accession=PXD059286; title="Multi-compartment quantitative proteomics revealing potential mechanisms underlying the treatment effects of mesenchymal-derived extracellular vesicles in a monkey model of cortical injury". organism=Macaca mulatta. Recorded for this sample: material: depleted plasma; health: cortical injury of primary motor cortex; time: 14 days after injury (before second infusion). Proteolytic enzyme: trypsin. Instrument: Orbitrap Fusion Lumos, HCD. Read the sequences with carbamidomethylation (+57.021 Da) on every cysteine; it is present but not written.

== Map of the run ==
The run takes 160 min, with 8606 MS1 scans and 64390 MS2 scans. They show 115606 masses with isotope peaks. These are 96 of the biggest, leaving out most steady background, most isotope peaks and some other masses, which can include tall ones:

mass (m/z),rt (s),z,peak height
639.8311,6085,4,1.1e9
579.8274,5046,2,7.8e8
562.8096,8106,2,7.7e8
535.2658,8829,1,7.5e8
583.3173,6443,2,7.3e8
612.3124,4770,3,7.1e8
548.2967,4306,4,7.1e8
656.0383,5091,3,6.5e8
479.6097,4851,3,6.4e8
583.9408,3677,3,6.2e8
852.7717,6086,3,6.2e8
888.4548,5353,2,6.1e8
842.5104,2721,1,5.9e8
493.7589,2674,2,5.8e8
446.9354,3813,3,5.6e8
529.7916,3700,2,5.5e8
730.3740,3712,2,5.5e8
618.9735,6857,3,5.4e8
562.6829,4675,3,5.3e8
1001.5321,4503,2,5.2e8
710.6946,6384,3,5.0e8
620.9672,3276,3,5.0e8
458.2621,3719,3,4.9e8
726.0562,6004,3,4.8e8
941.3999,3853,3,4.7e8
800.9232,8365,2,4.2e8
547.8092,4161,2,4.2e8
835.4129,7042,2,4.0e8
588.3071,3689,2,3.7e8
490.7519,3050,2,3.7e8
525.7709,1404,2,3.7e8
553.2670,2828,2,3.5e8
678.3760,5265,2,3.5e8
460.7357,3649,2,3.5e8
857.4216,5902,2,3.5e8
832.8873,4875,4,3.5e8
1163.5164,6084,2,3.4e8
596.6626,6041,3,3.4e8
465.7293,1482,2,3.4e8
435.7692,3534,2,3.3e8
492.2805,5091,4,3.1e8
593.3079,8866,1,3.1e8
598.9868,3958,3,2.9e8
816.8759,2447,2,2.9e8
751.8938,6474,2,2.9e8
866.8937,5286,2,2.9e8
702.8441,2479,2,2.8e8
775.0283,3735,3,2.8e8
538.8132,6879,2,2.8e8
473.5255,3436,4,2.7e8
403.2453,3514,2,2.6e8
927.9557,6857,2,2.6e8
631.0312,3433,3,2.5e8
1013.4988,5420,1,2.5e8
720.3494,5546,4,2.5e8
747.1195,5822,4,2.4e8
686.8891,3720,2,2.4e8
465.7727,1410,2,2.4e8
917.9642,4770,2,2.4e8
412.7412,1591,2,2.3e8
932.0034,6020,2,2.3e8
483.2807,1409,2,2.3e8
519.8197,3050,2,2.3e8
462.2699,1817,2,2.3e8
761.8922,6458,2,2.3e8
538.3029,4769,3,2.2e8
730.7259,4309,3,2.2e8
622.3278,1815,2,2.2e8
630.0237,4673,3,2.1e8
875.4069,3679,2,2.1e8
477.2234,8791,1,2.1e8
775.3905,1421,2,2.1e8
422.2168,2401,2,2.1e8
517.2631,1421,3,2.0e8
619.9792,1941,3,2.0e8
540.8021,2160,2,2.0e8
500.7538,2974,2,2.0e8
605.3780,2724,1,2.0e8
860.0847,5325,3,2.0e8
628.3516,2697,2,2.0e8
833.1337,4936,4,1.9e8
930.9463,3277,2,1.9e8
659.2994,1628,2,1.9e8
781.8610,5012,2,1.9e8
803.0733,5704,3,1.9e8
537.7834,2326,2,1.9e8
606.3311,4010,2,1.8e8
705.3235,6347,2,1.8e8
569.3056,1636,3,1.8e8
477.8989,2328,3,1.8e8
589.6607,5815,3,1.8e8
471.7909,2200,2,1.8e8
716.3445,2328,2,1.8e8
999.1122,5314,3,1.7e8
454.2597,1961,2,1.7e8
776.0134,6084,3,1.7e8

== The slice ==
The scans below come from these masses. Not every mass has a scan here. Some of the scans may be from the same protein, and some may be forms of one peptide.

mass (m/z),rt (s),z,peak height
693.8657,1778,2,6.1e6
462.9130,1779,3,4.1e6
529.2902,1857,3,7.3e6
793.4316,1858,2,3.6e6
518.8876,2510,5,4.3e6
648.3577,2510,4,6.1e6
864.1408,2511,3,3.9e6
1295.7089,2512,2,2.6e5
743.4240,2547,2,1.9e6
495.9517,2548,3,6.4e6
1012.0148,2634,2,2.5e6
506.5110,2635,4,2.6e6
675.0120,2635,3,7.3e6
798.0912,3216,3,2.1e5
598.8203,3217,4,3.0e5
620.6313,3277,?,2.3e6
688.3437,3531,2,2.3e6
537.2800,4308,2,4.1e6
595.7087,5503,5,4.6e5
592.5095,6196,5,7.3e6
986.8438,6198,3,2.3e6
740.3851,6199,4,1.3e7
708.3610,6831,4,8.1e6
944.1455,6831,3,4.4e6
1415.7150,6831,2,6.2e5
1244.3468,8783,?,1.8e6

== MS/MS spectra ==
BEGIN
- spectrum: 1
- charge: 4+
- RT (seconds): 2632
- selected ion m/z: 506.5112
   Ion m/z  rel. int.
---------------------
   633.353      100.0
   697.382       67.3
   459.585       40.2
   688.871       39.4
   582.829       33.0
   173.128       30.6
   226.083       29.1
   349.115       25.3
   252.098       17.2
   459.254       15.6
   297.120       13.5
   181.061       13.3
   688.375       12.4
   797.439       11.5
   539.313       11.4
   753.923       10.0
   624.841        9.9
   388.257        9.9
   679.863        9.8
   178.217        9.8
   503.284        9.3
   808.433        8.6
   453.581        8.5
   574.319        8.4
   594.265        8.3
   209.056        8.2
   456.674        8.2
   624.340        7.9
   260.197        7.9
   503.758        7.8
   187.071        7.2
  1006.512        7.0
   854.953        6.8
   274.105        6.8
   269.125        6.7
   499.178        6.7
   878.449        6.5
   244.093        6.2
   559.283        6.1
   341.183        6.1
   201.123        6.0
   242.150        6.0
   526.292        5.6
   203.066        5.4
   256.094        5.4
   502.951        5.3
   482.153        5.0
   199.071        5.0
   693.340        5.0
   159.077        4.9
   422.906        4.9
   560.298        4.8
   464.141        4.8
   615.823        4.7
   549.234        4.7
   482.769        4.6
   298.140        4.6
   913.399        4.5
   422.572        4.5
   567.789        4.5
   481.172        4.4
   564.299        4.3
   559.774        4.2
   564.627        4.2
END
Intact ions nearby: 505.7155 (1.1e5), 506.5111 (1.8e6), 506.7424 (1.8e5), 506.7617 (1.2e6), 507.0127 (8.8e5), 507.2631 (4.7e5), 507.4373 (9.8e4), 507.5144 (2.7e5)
First choice: ENADSLQTSLRPHADQLK (prob. 0.99)
Source protein: Apolipoprotein A-IV (APOA4, F7FQN6)
Marked peaks: int. AD-CO = 159.077, int. SL-CO = 173.128, int. AD = 187.071, int. SL = 201.123, int. DS = 203.066, b2-H2O+ = 226.083, int. LQ = 242.150, b2+ = 244.093, int. ADS-H2O = 256.094, y2+ = 260.197, int. ADS = 274.105, b3-H2O+ = 297.120, y3+ = 388.257, y11+++ = 422.572, y11+++ 13C = 422.906, y8++ = 482.769, b5-H2O+ = 499.178, y13+++ = 502.951, y4+ = 503.284, y9++ = 539.313, y5+ = 574.319, y10++ = 582.829, y11-NH3++ = 624.841, y11++ = 633.353, y12-H2O++ = 688.375, y12-NH3++ = 688.871, y12++ = 697.382, y13++ = 753.923, y14++ = 797.439, y7+ = 808.433, y15++ = 854.953

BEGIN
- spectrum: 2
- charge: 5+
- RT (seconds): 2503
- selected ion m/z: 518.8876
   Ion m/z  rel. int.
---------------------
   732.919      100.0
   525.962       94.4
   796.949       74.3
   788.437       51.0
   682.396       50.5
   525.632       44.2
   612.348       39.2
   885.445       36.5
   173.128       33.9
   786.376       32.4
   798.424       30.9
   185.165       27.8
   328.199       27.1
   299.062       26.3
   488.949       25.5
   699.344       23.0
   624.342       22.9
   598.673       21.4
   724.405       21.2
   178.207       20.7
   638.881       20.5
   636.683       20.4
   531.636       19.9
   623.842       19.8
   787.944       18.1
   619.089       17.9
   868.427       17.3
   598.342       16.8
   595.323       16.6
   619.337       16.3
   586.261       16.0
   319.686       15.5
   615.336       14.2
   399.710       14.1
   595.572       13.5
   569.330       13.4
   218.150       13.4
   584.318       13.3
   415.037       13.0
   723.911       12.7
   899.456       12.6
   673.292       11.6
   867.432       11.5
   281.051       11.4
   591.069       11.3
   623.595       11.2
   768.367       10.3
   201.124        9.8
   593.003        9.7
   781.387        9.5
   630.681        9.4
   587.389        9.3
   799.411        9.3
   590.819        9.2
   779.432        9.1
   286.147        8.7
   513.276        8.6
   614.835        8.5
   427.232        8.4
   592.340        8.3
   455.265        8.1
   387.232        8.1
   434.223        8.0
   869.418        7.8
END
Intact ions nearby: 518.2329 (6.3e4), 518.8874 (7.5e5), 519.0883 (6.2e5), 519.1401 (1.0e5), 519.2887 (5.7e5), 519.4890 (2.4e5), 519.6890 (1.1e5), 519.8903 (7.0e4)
First choice: VLRENADSLQTSLRPHADQLKAK (prob. 0.99)
Source protein: Apolipoprotein A-IV (APOA4, F7FQN6)
Marked peaks: a2+ = 185.165, y2-NH3+ = 201.124, y2+ = 218.150, y7++ = 387.232, b7++ = 399.710, b8-H2O++ = 434.223, y12+++ = 455.265, y13+++ = 488.949, int. LREN = 513.276, y14+++ = 531.636, y15+++ = 569.330, y5+ = 587.389, b5-NH3+ = 595.323, y16+++ = 598.342, y16+++ 13C = 598.673, b5+ = 612.348, y17+++ = 636.683, y11++ = 638.881, y12++ = 682.396, y13-H2O++ = 723.911, y13-NH3++ = 724.405, y13++ = 732.919, b7-NH3+ = 781.387, y14-H2O++ = 787.944, y14-NH3++ = 788.437, y14++ = 796.949, b8-H2O+ = 867.432, b8+ = 885.445

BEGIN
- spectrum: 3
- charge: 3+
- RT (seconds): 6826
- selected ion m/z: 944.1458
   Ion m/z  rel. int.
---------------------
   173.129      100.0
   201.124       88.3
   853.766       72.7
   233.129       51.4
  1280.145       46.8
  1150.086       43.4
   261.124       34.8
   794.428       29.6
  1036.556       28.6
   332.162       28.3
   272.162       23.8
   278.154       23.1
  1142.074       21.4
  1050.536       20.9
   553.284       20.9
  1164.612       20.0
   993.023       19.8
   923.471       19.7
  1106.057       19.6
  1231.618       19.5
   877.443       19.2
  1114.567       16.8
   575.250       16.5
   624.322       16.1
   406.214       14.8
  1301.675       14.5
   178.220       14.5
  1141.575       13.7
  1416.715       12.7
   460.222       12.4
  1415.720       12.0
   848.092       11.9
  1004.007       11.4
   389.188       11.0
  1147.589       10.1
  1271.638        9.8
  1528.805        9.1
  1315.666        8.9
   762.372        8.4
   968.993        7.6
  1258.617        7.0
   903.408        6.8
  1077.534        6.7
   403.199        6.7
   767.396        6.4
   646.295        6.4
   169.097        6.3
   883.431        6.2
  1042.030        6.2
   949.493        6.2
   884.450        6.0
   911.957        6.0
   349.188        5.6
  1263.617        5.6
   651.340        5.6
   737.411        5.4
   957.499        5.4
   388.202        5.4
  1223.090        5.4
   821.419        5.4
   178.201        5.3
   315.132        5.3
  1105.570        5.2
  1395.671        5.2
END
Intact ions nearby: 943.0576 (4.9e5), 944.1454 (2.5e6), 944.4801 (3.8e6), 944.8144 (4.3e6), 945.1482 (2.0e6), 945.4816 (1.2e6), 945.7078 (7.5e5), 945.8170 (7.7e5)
First choice: SLAPYAQDAQEKLNHQLEGLAFQMK (prob. 0.99)
Source protein: Apolipoprotein A-IV (APOA4, F7FQN6)
Marked peaks: int. AP = 169.097, a2+ = 173.129, b2+ = 201.124, int. PY-CO = 233.129, int. PY = 261.124, b3+ = 272.162, y2+ = 278.154, int. AQD = 315.132, int. APY = 332.162, y3-H2O+ = 388.202, y3-NH3+ = 389.188, int. APYA = 403.199, y3+ = 406.214, int. PYAQ = 460.222, y4+ = 553.284, int. PYAQD = 575.250, y5+ = 624.322, y11++ = 651.340, y6+ = 737.411, y7+ = 794.428, y22+++ = 853.766, y23+++ = 877.443, y8+ = 923.471, y16++ = 957.499, y17++ = 993.023, y9+ = 1036.556, y18-NH3++ = 1042.030, y18++ = 1050.536, y19-H2O++ = 1105.570, y19-NH3++ = 1106.057, y19++ = 1114.567, y20-NH3++ = 1141.575, y20-NH3++ 13C = 1142.074, y10-NH3+ = 1147.589, y20++ = 1150.086, y10+ = 1164.612, y21++ = 1231.618, y22-NH3++ = 1271.638, y22++ = 1280.145, y11+ = 1301.675, y23++ = 1315.666, b13+ = 1415.720, b13+ 13C = 1416.715, y13+ = 1528.805

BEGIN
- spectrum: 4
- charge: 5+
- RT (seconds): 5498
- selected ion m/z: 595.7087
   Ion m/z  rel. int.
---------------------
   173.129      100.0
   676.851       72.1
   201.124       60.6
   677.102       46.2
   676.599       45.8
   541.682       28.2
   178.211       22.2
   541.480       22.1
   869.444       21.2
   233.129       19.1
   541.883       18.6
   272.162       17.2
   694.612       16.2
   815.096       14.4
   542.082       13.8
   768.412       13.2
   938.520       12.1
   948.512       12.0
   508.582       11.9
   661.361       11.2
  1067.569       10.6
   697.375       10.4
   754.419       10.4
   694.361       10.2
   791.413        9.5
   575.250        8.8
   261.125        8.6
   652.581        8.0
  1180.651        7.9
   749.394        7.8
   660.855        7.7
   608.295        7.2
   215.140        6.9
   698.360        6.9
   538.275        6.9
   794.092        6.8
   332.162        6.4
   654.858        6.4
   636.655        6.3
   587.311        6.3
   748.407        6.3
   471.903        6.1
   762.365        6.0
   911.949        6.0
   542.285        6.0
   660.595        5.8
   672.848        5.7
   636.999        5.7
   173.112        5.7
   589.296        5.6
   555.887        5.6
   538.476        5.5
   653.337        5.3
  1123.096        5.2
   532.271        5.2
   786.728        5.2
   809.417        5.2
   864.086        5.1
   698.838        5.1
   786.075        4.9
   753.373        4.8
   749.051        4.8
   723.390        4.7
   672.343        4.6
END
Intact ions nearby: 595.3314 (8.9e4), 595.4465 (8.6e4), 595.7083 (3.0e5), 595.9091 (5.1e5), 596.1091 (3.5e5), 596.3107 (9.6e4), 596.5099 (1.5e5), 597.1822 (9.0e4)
Relative to scan 3, the neutral mass is about 144.09 Da heavier. The peaks in common include that scan's b2+ and b3+. Moved by the same mass: that scan's y4+ to 697.375 (y5+ here), y5+ to 768.412 (y6+ here), y7+ to 938.520 (y8+ here), y8+ to 1067.569 (y9+ here), y9+ to 1180.651 (y10+ here).
First choice: SLAPYAQDAQEKLNHQLEGLAFQM[Oxidation]KK (prob. 0.90)
Source protein: Apolipoprotein A-IV (APOA4, F7FQN6)
Marked peaks: a2+ = 173.129, b2+ = 201.124, y5+++ = 233.129, b3+ = 272.162, int. APY = 332.162, b5+ = 532.271, y23^5 = 541.480, y23^5 13C = 541.682, y23^5 13C2 = 541.883, y23^5 13C3 = 542.082, int. PYAQD = 575.250, b17+++ = 636.655, y11++ = 654.858, y5+ = 697.375, y12++ = 723.390, y6+ = 768.412, y20+++ = 791.413, y21+++ = 815.096, y22+++ = 869.444, y8+ = 938.520, y9+ = 1067.569, y10+ = 1180.651

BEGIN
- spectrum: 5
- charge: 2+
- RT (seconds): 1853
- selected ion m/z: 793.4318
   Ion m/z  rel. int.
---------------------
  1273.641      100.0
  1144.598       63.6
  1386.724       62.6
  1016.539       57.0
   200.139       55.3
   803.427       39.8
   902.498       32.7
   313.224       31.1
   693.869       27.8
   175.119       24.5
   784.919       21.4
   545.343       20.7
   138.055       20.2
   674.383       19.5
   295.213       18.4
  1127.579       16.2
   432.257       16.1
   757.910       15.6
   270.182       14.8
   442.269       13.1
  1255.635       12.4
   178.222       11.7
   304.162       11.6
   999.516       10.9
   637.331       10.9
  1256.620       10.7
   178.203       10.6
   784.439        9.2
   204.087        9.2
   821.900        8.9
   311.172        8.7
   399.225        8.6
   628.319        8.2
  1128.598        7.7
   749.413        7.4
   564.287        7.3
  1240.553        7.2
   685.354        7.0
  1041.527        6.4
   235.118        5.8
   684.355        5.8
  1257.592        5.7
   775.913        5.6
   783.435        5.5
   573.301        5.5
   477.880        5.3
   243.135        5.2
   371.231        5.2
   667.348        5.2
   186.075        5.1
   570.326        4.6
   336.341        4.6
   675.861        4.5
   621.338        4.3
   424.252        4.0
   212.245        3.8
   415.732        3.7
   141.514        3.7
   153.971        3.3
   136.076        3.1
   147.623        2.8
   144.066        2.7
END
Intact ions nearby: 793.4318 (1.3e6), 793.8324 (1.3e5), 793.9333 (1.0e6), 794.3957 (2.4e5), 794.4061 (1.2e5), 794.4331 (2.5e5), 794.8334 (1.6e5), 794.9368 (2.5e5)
First choice: AKIEQNVEELKER (prob. 0.99)
Source protein: Apolipoprotein A-IV (APOA4, F7FQN6)
Marked peaks: y1+ = 175.119, b2+ = 200.139, int. IE = 243.135, b3-H2O+ = 295.213, y2+ = 304.162, b3+ = 313.224, int. KIE = 371.231, b4-H2O+ = 424.252, y3+ = 432.257, b4+ = 442.269, y4+ = 545.343, y9-NH3++ = 564.287, b5+ = 570.326, y10-H2O++ = 628.319, y10++ = 637.331, b6-NH3+ = 667.348, y5+ = 674.383, y11-NH3++ = 685.354, y11++ = 693.869, y12++ = 757.910, b7+ = 783.435, precursor-NH3++ = 784.919, y6+ = 803.427, y7+ = 902.498, y8-NH3+ = 999.516, y8+ = 1016.539, b9+ = 1041.527, y9-NH3+ = 1127.579, y9+ = 1144.598, y10-H2O+ = 1255.635, y10-NH3+ = 1256.620, y10+ = 1273.641, y11+ = 1386.724

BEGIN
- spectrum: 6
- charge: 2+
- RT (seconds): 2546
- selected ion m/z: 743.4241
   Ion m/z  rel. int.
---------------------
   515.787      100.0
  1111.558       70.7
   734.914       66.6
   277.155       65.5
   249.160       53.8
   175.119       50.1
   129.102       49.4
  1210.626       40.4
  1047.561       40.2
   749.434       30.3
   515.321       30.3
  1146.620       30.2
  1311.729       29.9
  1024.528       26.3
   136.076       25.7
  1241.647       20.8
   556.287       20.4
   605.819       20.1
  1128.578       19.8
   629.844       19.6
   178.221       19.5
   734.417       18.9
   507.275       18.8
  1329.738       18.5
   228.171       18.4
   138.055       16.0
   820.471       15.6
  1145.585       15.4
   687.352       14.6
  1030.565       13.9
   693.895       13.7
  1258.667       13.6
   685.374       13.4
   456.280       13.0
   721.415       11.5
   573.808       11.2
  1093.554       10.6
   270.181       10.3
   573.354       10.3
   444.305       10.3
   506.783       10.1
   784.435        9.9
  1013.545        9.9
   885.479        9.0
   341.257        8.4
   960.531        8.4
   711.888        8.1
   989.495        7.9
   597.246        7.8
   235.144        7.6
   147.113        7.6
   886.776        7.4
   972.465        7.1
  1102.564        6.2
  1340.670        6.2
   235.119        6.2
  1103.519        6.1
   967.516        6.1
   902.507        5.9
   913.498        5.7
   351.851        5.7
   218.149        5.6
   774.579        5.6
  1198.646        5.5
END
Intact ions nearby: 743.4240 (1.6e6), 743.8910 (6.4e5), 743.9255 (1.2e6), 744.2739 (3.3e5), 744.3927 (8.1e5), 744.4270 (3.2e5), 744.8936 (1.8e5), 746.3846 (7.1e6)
First choice: VKIDQTVEELRR (prob. 0.99)
Source protein: Apolipoprotein A-IV (APOA4, F7FQN6)
Marked peaks: y1+ = 175.119, b2+ = 228.171, b3+ = 341.257, y3+ = 444.305, b4+ = 456.280, y8-H2O++ = 506.783, y8-NH3++ = 507.275, y8++ = 515.787, y4+ = 573.354, y10++ = 629.844, y5-NH3+ = 685.374, y11++ = 693.895, precursor-H2O++ = 734.417, precursor-NH3++ = 734.914, y6-NH3+ = 784.435, y7-NH3+ = 885.479, y7+ = 902.507, b8+ = 913.498, y8-NH3+ = 1013.545, b9-H2O+ = 1024.528, y8+ = 1030.565, y9-NH3+ = 1128.578, y9+ = 1145.585, y10-NH3+ = 1241.647, y10+ = 1258.667, b11+ = 1311.729

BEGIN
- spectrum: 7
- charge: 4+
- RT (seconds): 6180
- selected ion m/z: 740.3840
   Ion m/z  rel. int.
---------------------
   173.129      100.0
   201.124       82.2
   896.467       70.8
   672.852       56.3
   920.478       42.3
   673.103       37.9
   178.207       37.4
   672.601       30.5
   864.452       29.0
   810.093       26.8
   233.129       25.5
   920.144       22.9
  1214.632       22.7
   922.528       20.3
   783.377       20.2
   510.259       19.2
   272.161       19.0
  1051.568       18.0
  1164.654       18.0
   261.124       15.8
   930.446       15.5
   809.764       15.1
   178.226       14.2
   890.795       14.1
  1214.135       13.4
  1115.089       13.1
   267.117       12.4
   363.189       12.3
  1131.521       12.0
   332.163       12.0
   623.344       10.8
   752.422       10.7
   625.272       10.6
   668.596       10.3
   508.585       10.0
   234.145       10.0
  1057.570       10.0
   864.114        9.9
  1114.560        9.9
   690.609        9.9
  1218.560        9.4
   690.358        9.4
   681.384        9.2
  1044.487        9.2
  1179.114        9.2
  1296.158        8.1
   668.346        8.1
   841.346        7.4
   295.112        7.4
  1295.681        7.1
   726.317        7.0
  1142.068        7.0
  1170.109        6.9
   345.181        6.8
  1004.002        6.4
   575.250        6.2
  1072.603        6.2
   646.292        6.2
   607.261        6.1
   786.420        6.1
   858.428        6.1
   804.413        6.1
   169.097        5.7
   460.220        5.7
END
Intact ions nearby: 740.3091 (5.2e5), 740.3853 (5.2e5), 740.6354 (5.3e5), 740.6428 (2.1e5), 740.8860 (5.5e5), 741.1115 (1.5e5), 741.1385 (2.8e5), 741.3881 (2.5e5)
Relative to scan 4, this peptide measures about 16.00 Da lighter. Shared peaks include scan 4's b2+ and b3+. Moved by the same mass: scan 4's y5+ to 681.384, y6+ to 752.422, y8+ to 922.528, y9+ to 1051.568, y10+ to 1164.654.
First choice: SLAPYAQDAQEKLNHQLEGLAFQMKK (prob. 0.90)
Source protein: Apolipoprotein A-IV (APOA4, F7FQN6)
Marked peaks: a2+ = 173.129, b2+ = 201.124, b3+ = 272.161, int. APY = 332.163, int. PYAQ = 460.220, int. PYAQD = 575.250, int. PYAQDA = 646.292, y23++++ = 672.601, y23++++ 13C = 672.852, y23++++ 13C2 = 673.103, y5+ = 681.384, y24++++ = 690.358, y24++++ 13C = 690.609, y6+ = 752.422, y21+++ = 809.764, y21+++ 13C = 810.093, y22+++ = 864.114, y22+++ 13C = 864.452, y23+++ = 896.467, y24+++ = 920.144, y24+++ 13C = 920.478, y8+ = 922.528, y9+ = 1051.568, y10+ = 1164.654, y20-NH3++ = 1170.109, y21++ = 1214.135, y21++ 13C = 1214.632, y22++ = 1295.681
Likely interfering peptide: M[Oxidation]FGSSVTDCSSNFCLFESK, charge 3, m/z 740.31; its peaks: y2+ = 234.145, b2+ = 295.112, y3+ = 363.189, y4+ = 510.259, y5+ = 623.344, b6+ = 625.272, b7+ = 726.317, y6+ = 783.377, b8+ = 841.346, y7+ = 930.446, y8+ = 1044.487, y9+ = 1131.521, y10+ = 1218.560

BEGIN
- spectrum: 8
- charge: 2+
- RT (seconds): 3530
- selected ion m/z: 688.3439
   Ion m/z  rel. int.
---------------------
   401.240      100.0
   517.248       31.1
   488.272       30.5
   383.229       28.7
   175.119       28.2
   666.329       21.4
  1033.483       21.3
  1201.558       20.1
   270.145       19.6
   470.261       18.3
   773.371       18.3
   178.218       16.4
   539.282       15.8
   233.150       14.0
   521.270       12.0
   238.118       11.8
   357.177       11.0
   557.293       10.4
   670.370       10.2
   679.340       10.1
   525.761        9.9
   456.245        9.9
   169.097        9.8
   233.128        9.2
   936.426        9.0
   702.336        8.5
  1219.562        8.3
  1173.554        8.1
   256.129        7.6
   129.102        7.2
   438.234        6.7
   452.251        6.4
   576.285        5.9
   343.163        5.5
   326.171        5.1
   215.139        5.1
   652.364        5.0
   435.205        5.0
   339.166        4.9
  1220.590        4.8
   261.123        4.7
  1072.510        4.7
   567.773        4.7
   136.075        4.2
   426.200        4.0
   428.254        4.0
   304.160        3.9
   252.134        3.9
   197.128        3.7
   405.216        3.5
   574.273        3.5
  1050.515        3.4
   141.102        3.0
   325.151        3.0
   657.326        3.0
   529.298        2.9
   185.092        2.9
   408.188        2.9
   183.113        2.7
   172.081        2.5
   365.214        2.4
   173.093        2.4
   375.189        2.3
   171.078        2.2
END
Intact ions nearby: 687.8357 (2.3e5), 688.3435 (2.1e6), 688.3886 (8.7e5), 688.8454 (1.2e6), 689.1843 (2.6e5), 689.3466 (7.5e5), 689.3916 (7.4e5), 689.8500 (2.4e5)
First choice: [Gln->pyro-Glu]-QLTPYAQRMER (prob. 0.99)
Source protein: Apolipoprotein A-IV (APOA4, F7FQN6)
Marked peaks: Imm-Y = 136.075, y1+ = 175.119, a2+ = 197.128, y2+ = 304.160, b3+ = 326.171, b4-H2O+ = 405.216, y3+ = 435.205, y8-NH3++ = 517.248, y8++ = 525.761, y9-NH3++ = 567.773, y4-NH3+ = 574.273, y9++ = 576.285, b6+ = 657.326, precursor-H2O++ = 679.340, y5-NH3+ = 702.336, y6-NH3+ = 773.371, y7-NH3+ = 936.426, y8-NH3+ = 1033.483, y8+ = 1050.515, b10+ = 1201.558

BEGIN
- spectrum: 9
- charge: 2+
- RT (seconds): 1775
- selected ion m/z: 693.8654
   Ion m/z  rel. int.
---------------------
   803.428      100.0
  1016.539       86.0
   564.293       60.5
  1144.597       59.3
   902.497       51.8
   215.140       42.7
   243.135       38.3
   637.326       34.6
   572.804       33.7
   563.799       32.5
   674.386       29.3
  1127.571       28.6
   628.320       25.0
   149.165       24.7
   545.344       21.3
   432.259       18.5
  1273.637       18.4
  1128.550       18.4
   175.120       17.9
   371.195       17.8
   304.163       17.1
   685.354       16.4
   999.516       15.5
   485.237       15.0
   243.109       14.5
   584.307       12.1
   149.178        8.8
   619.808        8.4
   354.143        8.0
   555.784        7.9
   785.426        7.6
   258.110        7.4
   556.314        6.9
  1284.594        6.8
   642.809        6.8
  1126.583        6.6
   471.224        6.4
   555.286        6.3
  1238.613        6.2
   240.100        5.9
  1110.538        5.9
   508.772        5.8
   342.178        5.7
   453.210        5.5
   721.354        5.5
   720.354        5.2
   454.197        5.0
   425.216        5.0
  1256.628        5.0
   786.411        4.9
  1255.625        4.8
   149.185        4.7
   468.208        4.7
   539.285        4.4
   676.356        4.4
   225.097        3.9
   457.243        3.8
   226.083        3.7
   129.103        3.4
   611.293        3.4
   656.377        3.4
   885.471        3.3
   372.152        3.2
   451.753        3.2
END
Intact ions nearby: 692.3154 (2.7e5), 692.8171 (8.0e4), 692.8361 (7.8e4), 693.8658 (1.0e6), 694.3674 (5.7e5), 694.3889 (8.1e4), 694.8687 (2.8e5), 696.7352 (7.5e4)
Compared with scan 5, this peptide measures about 199.13 Da lighter. Recurring here: that scan's y4+, y5+, y6+, y7+, y8+, y9+, y10+ and y10++. Moved by the same mass: scan 5's b4+ to 243.135 (b2+ here), b5+ to 371.195 (b3+ here), b7+ to 584.307 (b5+ here).
First choice: IEQNVEELKER (prob. 0.99)
Source protein: Apolipoprotein A-IV (APOA4, F7FQN6)
Marked peaks: y1+ = 175.120, a2+ = 215.140, int. EQ-H2O = 240.100, int. QN = 243.109, b2+ = 243.135, int. EQ = 258.110, y2+ = 304.163, int. QNV = 342.178, int. EQN-H2O = 354.143, b3+ = 371.195, int. EQN = 372.152, y3+ = 432.259, y7++ = 451.753, a4+ = 457.243, b4-NH3+ = 468.208, int. EQNV = 471.224, b4+ = 485.237, y8++ = 508.772, y4+ = 545.344, a5+ = 556.314, y9-H2O++ = 563.799, y9-NH3++ = 564.293, y9++ = 572.804, b5+ = 584.307, y10-H2O++ = 628.320, y10++ = 637.326, y5-H2O+ = 656.377, y5+ = 674.386, precursor-NH3++ = 685.354, y6-H2O+ = 785.426, y6+ = 803.428, y7-NH3+ = 885.471, y7+ = 902.497, y8-NH3+ = 999.516, y8+ = 1016.539, y9-H2O+ = 1126.583, y9-NH3+ = 1127.571, y9+ = 1144.597, y10-H2O+ = 1255.625, y10-NH3+ = 1256.628, y10+ = 1273.637

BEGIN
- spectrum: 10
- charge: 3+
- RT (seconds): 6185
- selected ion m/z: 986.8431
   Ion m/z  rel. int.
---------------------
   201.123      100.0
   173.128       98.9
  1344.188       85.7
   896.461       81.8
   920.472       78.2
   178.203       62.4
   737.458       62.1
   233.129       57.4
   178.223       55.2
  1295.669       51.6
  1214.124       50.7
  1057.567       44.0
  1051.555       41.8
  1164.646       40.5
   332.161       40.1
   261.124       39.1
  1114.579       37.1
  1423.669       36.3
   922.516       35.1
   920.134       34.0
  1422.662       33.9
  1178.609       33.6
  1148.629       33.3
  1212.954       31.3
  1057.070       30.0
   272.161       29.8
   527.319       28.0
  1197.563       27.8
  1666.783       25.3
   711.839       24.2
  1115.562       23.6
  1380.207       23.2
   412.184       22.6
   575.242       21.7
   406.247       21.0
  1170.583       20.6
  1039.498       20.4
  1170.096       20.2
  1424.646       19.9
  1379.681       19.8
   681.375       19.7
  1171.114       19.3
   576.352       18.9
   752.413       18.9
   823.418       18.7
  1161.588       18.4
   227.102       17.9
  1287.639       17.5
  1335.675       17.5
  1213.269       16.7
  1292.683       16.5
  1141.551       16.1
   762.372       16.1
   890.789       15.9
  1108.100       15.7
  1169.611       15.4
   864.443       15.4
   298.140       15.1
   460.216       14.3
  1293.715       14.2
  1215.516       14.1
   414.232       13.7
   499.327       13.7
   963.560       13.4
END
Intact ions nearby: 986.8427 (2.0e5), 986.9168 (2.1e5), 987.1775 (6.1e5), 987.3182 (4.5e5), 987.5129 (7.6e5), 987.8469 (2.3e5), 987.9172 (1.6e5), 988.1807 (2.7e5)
Same neutral mass as scan 7, at another charge and at about the same time. Shared peaks include scan 7's y6+, y8+, y9+, y10+, y21++, y22++, y23+++ and y24+++.
First choice: SLAPYAQDAQEKLNHQLEGLAFQMKK (prob. 0.99)
Source protein: Apolipoprotein A-IV (APOA4, F7FQN6)
Marked peaks: a2+ = 173.128, b2+ = 201.123, b3+ = 272.161, int. APY = 332.161, y3+ = 406.247, int. PYAQ = 460.216, int. PYAQD = 575.242, y5+ = 681.375, y6+ = 752.413, y23+++ = 896.461, y24+++ = 920.134, y24+++ 13C = 920.472, y8+ = 922.516, y9+ = 1051.555, y18++ = 1057.070, y18++ 13C = 1057.567, y19++ = 1114.579, y10+ = 1164.646, y20-H2O++ = 1169.611, y20-NH3++ = 1170.096, y20++ = 1178.609, y21++ = 1214.124, y22++ = 1295.669, y23-NH3++ = 1335.675, y23++ = 1344.188

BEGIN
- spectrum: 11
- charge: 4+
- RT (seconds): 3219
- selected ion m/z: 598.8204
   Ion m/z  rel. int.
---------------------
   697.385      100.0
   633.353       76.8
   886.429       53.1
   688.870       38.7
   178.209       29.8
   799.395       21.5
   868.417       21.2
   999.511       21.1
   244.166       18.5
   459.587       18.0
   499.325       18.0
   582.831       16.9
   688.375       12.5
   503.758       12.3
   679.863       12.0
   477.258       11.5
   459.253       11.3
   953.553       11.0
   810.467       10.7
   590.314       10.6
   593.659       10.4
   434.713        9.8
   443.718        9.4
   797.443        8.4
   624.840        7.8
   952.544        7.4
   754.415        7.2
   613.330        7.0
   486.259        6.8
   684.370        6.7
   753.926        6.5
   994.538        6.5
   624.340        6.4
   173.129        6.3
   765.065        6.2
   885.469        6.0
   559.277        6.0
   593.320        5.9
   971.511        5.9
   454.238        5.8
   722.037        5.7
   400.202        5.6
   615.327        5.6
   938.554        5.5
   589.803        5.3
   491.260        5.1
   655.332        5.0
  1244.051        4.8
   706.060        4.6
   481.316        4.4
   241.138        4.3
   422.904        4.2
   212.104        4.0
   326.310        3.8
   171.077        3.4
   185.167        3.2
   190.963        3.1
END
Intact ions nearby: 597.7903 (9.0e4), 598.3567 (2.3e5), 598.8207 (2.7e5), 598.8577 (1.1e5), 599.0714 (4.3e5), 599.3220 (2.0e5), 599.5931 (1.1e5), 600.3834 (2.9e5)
Against scan 1, this peptide measures about 369.24 Da heavier. The peaks in common include scan 1's y10++, y11++, y12++, y13++ and y14++. Moved by the same mass: that scan's b2+ to 613.330 (b5+ here).
First choice: VLREN[Deamidated]ADSLQTSLRPHADQLK (prob. 0.85)
Source protein: Apolipoprotein A-IV (APOA4, F7FQN6)
Marked peaks: a2+ = 185.167, b4-NH3++ = 241.138, b7++ = 400.202, b8-H2O++ = 434.713, b8++ = 443.718, y4-NH3+ = 486.259, b9-H2O++ = 491.260, y10++ = 582.831, b5+ = 613.330, y11-H2O++ = 624.340, y11-NH3++ = 624.840, y11++ = 633.353, b6+ = 684.370, y12-H2O++ = 688.375, y12-NH3++ = 688.870, y12++ = 697.385, y13++ = 753.926, y20+++ = 765.065, y14++ = 797.443, b7+ = 799.395, b8-H2O+ = 868.417, b8+ = 886.429, b9+ = 999.511

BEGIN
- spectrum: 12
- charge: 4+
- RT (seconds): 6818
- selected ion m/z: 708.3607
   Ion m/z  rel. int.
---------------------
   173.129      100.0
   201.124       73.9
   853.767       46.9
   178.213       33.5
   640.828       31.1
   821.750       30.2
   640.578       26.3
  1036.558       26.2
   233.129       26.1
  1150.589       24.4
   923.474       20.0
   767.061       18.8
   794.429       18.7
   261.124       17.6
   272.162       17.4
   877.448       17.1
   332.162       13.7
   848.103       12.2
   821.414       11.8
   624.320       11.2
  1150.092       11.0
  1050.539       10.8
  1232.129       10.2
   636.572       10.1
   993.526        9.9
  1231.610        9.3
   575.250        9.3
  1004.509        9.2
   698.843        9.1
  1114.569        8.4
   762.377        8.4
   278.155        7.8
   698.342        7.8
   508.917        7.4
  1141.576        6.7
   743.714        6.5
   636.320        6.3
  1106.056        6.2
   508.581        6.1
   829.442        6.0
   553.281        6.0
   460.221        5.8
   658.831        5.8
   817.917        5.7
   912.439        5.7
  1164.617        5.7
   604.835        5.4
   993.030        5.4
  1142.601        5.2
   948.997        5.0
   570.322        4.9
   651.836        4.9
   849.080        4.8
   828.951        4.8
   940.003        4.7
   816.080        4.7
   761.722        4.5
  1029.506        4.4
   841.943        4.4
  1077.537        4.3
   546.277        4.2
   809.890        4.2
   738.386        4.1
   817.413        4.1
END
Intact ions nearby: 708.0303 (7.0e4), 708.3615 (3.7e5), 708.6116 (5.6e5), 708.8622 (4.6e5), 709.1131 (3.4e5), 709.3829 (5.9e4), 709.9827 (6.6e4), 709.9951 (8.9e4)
Same neutral mass as scan 3, at another charge and at about the same time. Shared peaks include scan 3's y10+, y17++, y18++, y19++, y20++, y21++, y22+++ and y23+++.
First choice: SLAPYAQDAQEKLNHQLEGLAFQMK (prob. 0.99)
Source protein: Apolipoprotein A-IV (APOA4, F7FQN6)
Marked peaks: a2+ = 173.129, b2+ = 201.124, int. PY-CO = 233.129, int. PY = 261.124, b3+ = 272.162, y2+ = 278.155, int. APY = 332.162, int. PYAQ = 460.221, y4+ = 553.281, int. PYAQD = 575.250, y5+ = 624.320, y22++++ = 640.578, y22++++ 13C = 640.828, y20+++ = 767.061, y7+ = 794.429, y21+++ = 821.414, y21+++ 13C = 821.750, y14++ = 828.951, y22+++ = 853.767, y23+++ = 877.448, y8+ = 923.474, y16-NH3++ = 948.997, y17++ = 993.030, y17++ 13C = 993.526, y9+ = 1036.558, y18++ = 1050.539, y19-NH3++ = 1106.056, y19++ = 1114.569, y20-NH3++ = 1141.576, y20++ = 1150.092, y20++ 13C = 1150.589, y10+ = 1164.617, y21++ = 1231.610

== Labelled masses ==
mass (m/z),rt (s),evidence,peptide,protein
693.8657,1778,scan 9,IEQNVEELKER,APOA4
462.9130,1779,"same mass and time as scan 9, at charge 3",IEQNVEELKER,APOA4
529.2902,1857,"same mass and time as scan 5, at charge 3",AKIEQNVEELKER,APOA4
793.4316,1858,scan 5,AKIEQNVEELKER,APOA4
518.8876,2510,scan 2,VLRENADSLQTSLRPHADQLKAK,APOA4
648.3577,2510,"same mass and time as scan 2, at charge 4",VLRENADSLQTSLRPHADQLKAK,APOA4
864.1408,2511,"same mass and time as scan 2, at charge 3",VLRENADSLQTSLRPHADQLKAK,APOA4
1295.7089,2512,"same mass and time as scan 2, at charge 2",VLRENADSLQTSLRPHADQLKAK,APOA4
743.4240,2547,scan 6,VKIDQTVEELRR,APOA4
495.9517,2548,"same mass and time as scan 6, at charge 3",VKIDQTVEELRR,APOA4
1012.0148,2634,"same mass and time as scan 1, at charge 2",ENADSLQTSLRPHADQLK,APOA4
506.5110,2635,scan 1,ENADSLQTSLRPHADQLK,APOA4
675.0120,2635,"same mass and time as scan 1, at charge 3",ENADSLQTSLRPHADQLK,APOA4
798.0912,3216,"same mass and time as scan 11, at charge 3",VLREN[Deamidated]ADSLQTSLRPHADQLK,APOA4
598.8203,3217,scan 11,VLREN[Deamidated]ADSLQTSLRPHADQLK,APOA4
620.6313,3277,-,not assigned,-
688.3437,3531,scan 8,[Gln->pyro-Glu]-QLTPYAQRMER,APOA4
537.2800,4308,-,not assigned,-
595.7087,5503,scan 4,SLAPYAQDAQEKLNHQLEGLAFQM[Oxidation]KK,APOA4
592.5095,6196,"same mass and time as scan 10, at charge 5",SLAPYAQDAQEKLNHQLEGLAFQMKK,APOA4
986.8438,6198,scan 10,SLAPYAQDAQEKLNHQLEGLAFQMKK,APOA4
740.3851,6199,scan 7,SLAPYAQDAQEKLNHQLEGLAFQMKK,APOA4
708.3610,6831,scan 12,SLAPYAQDAQEKLNHQLEGLAFQMK,APOA4
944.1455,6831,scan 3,SLAPYAQDAQEKLNHQLEGLAFQMK,APOA4
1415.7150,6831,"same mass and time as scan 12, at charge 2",SLAPYAQDAQEKLNHQLEGLAFQMK,APOA4
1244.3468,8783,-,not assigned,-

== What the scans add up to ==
- Scans 1, 2, 3, 4, 5, 6, 7, 8, 9, 10, 11 and 12: 9 peptides of Apolipoprotein A-IV (APOA4, F7FQN6). These scans cover residues 156-200 and 210-247 of its 441 residues.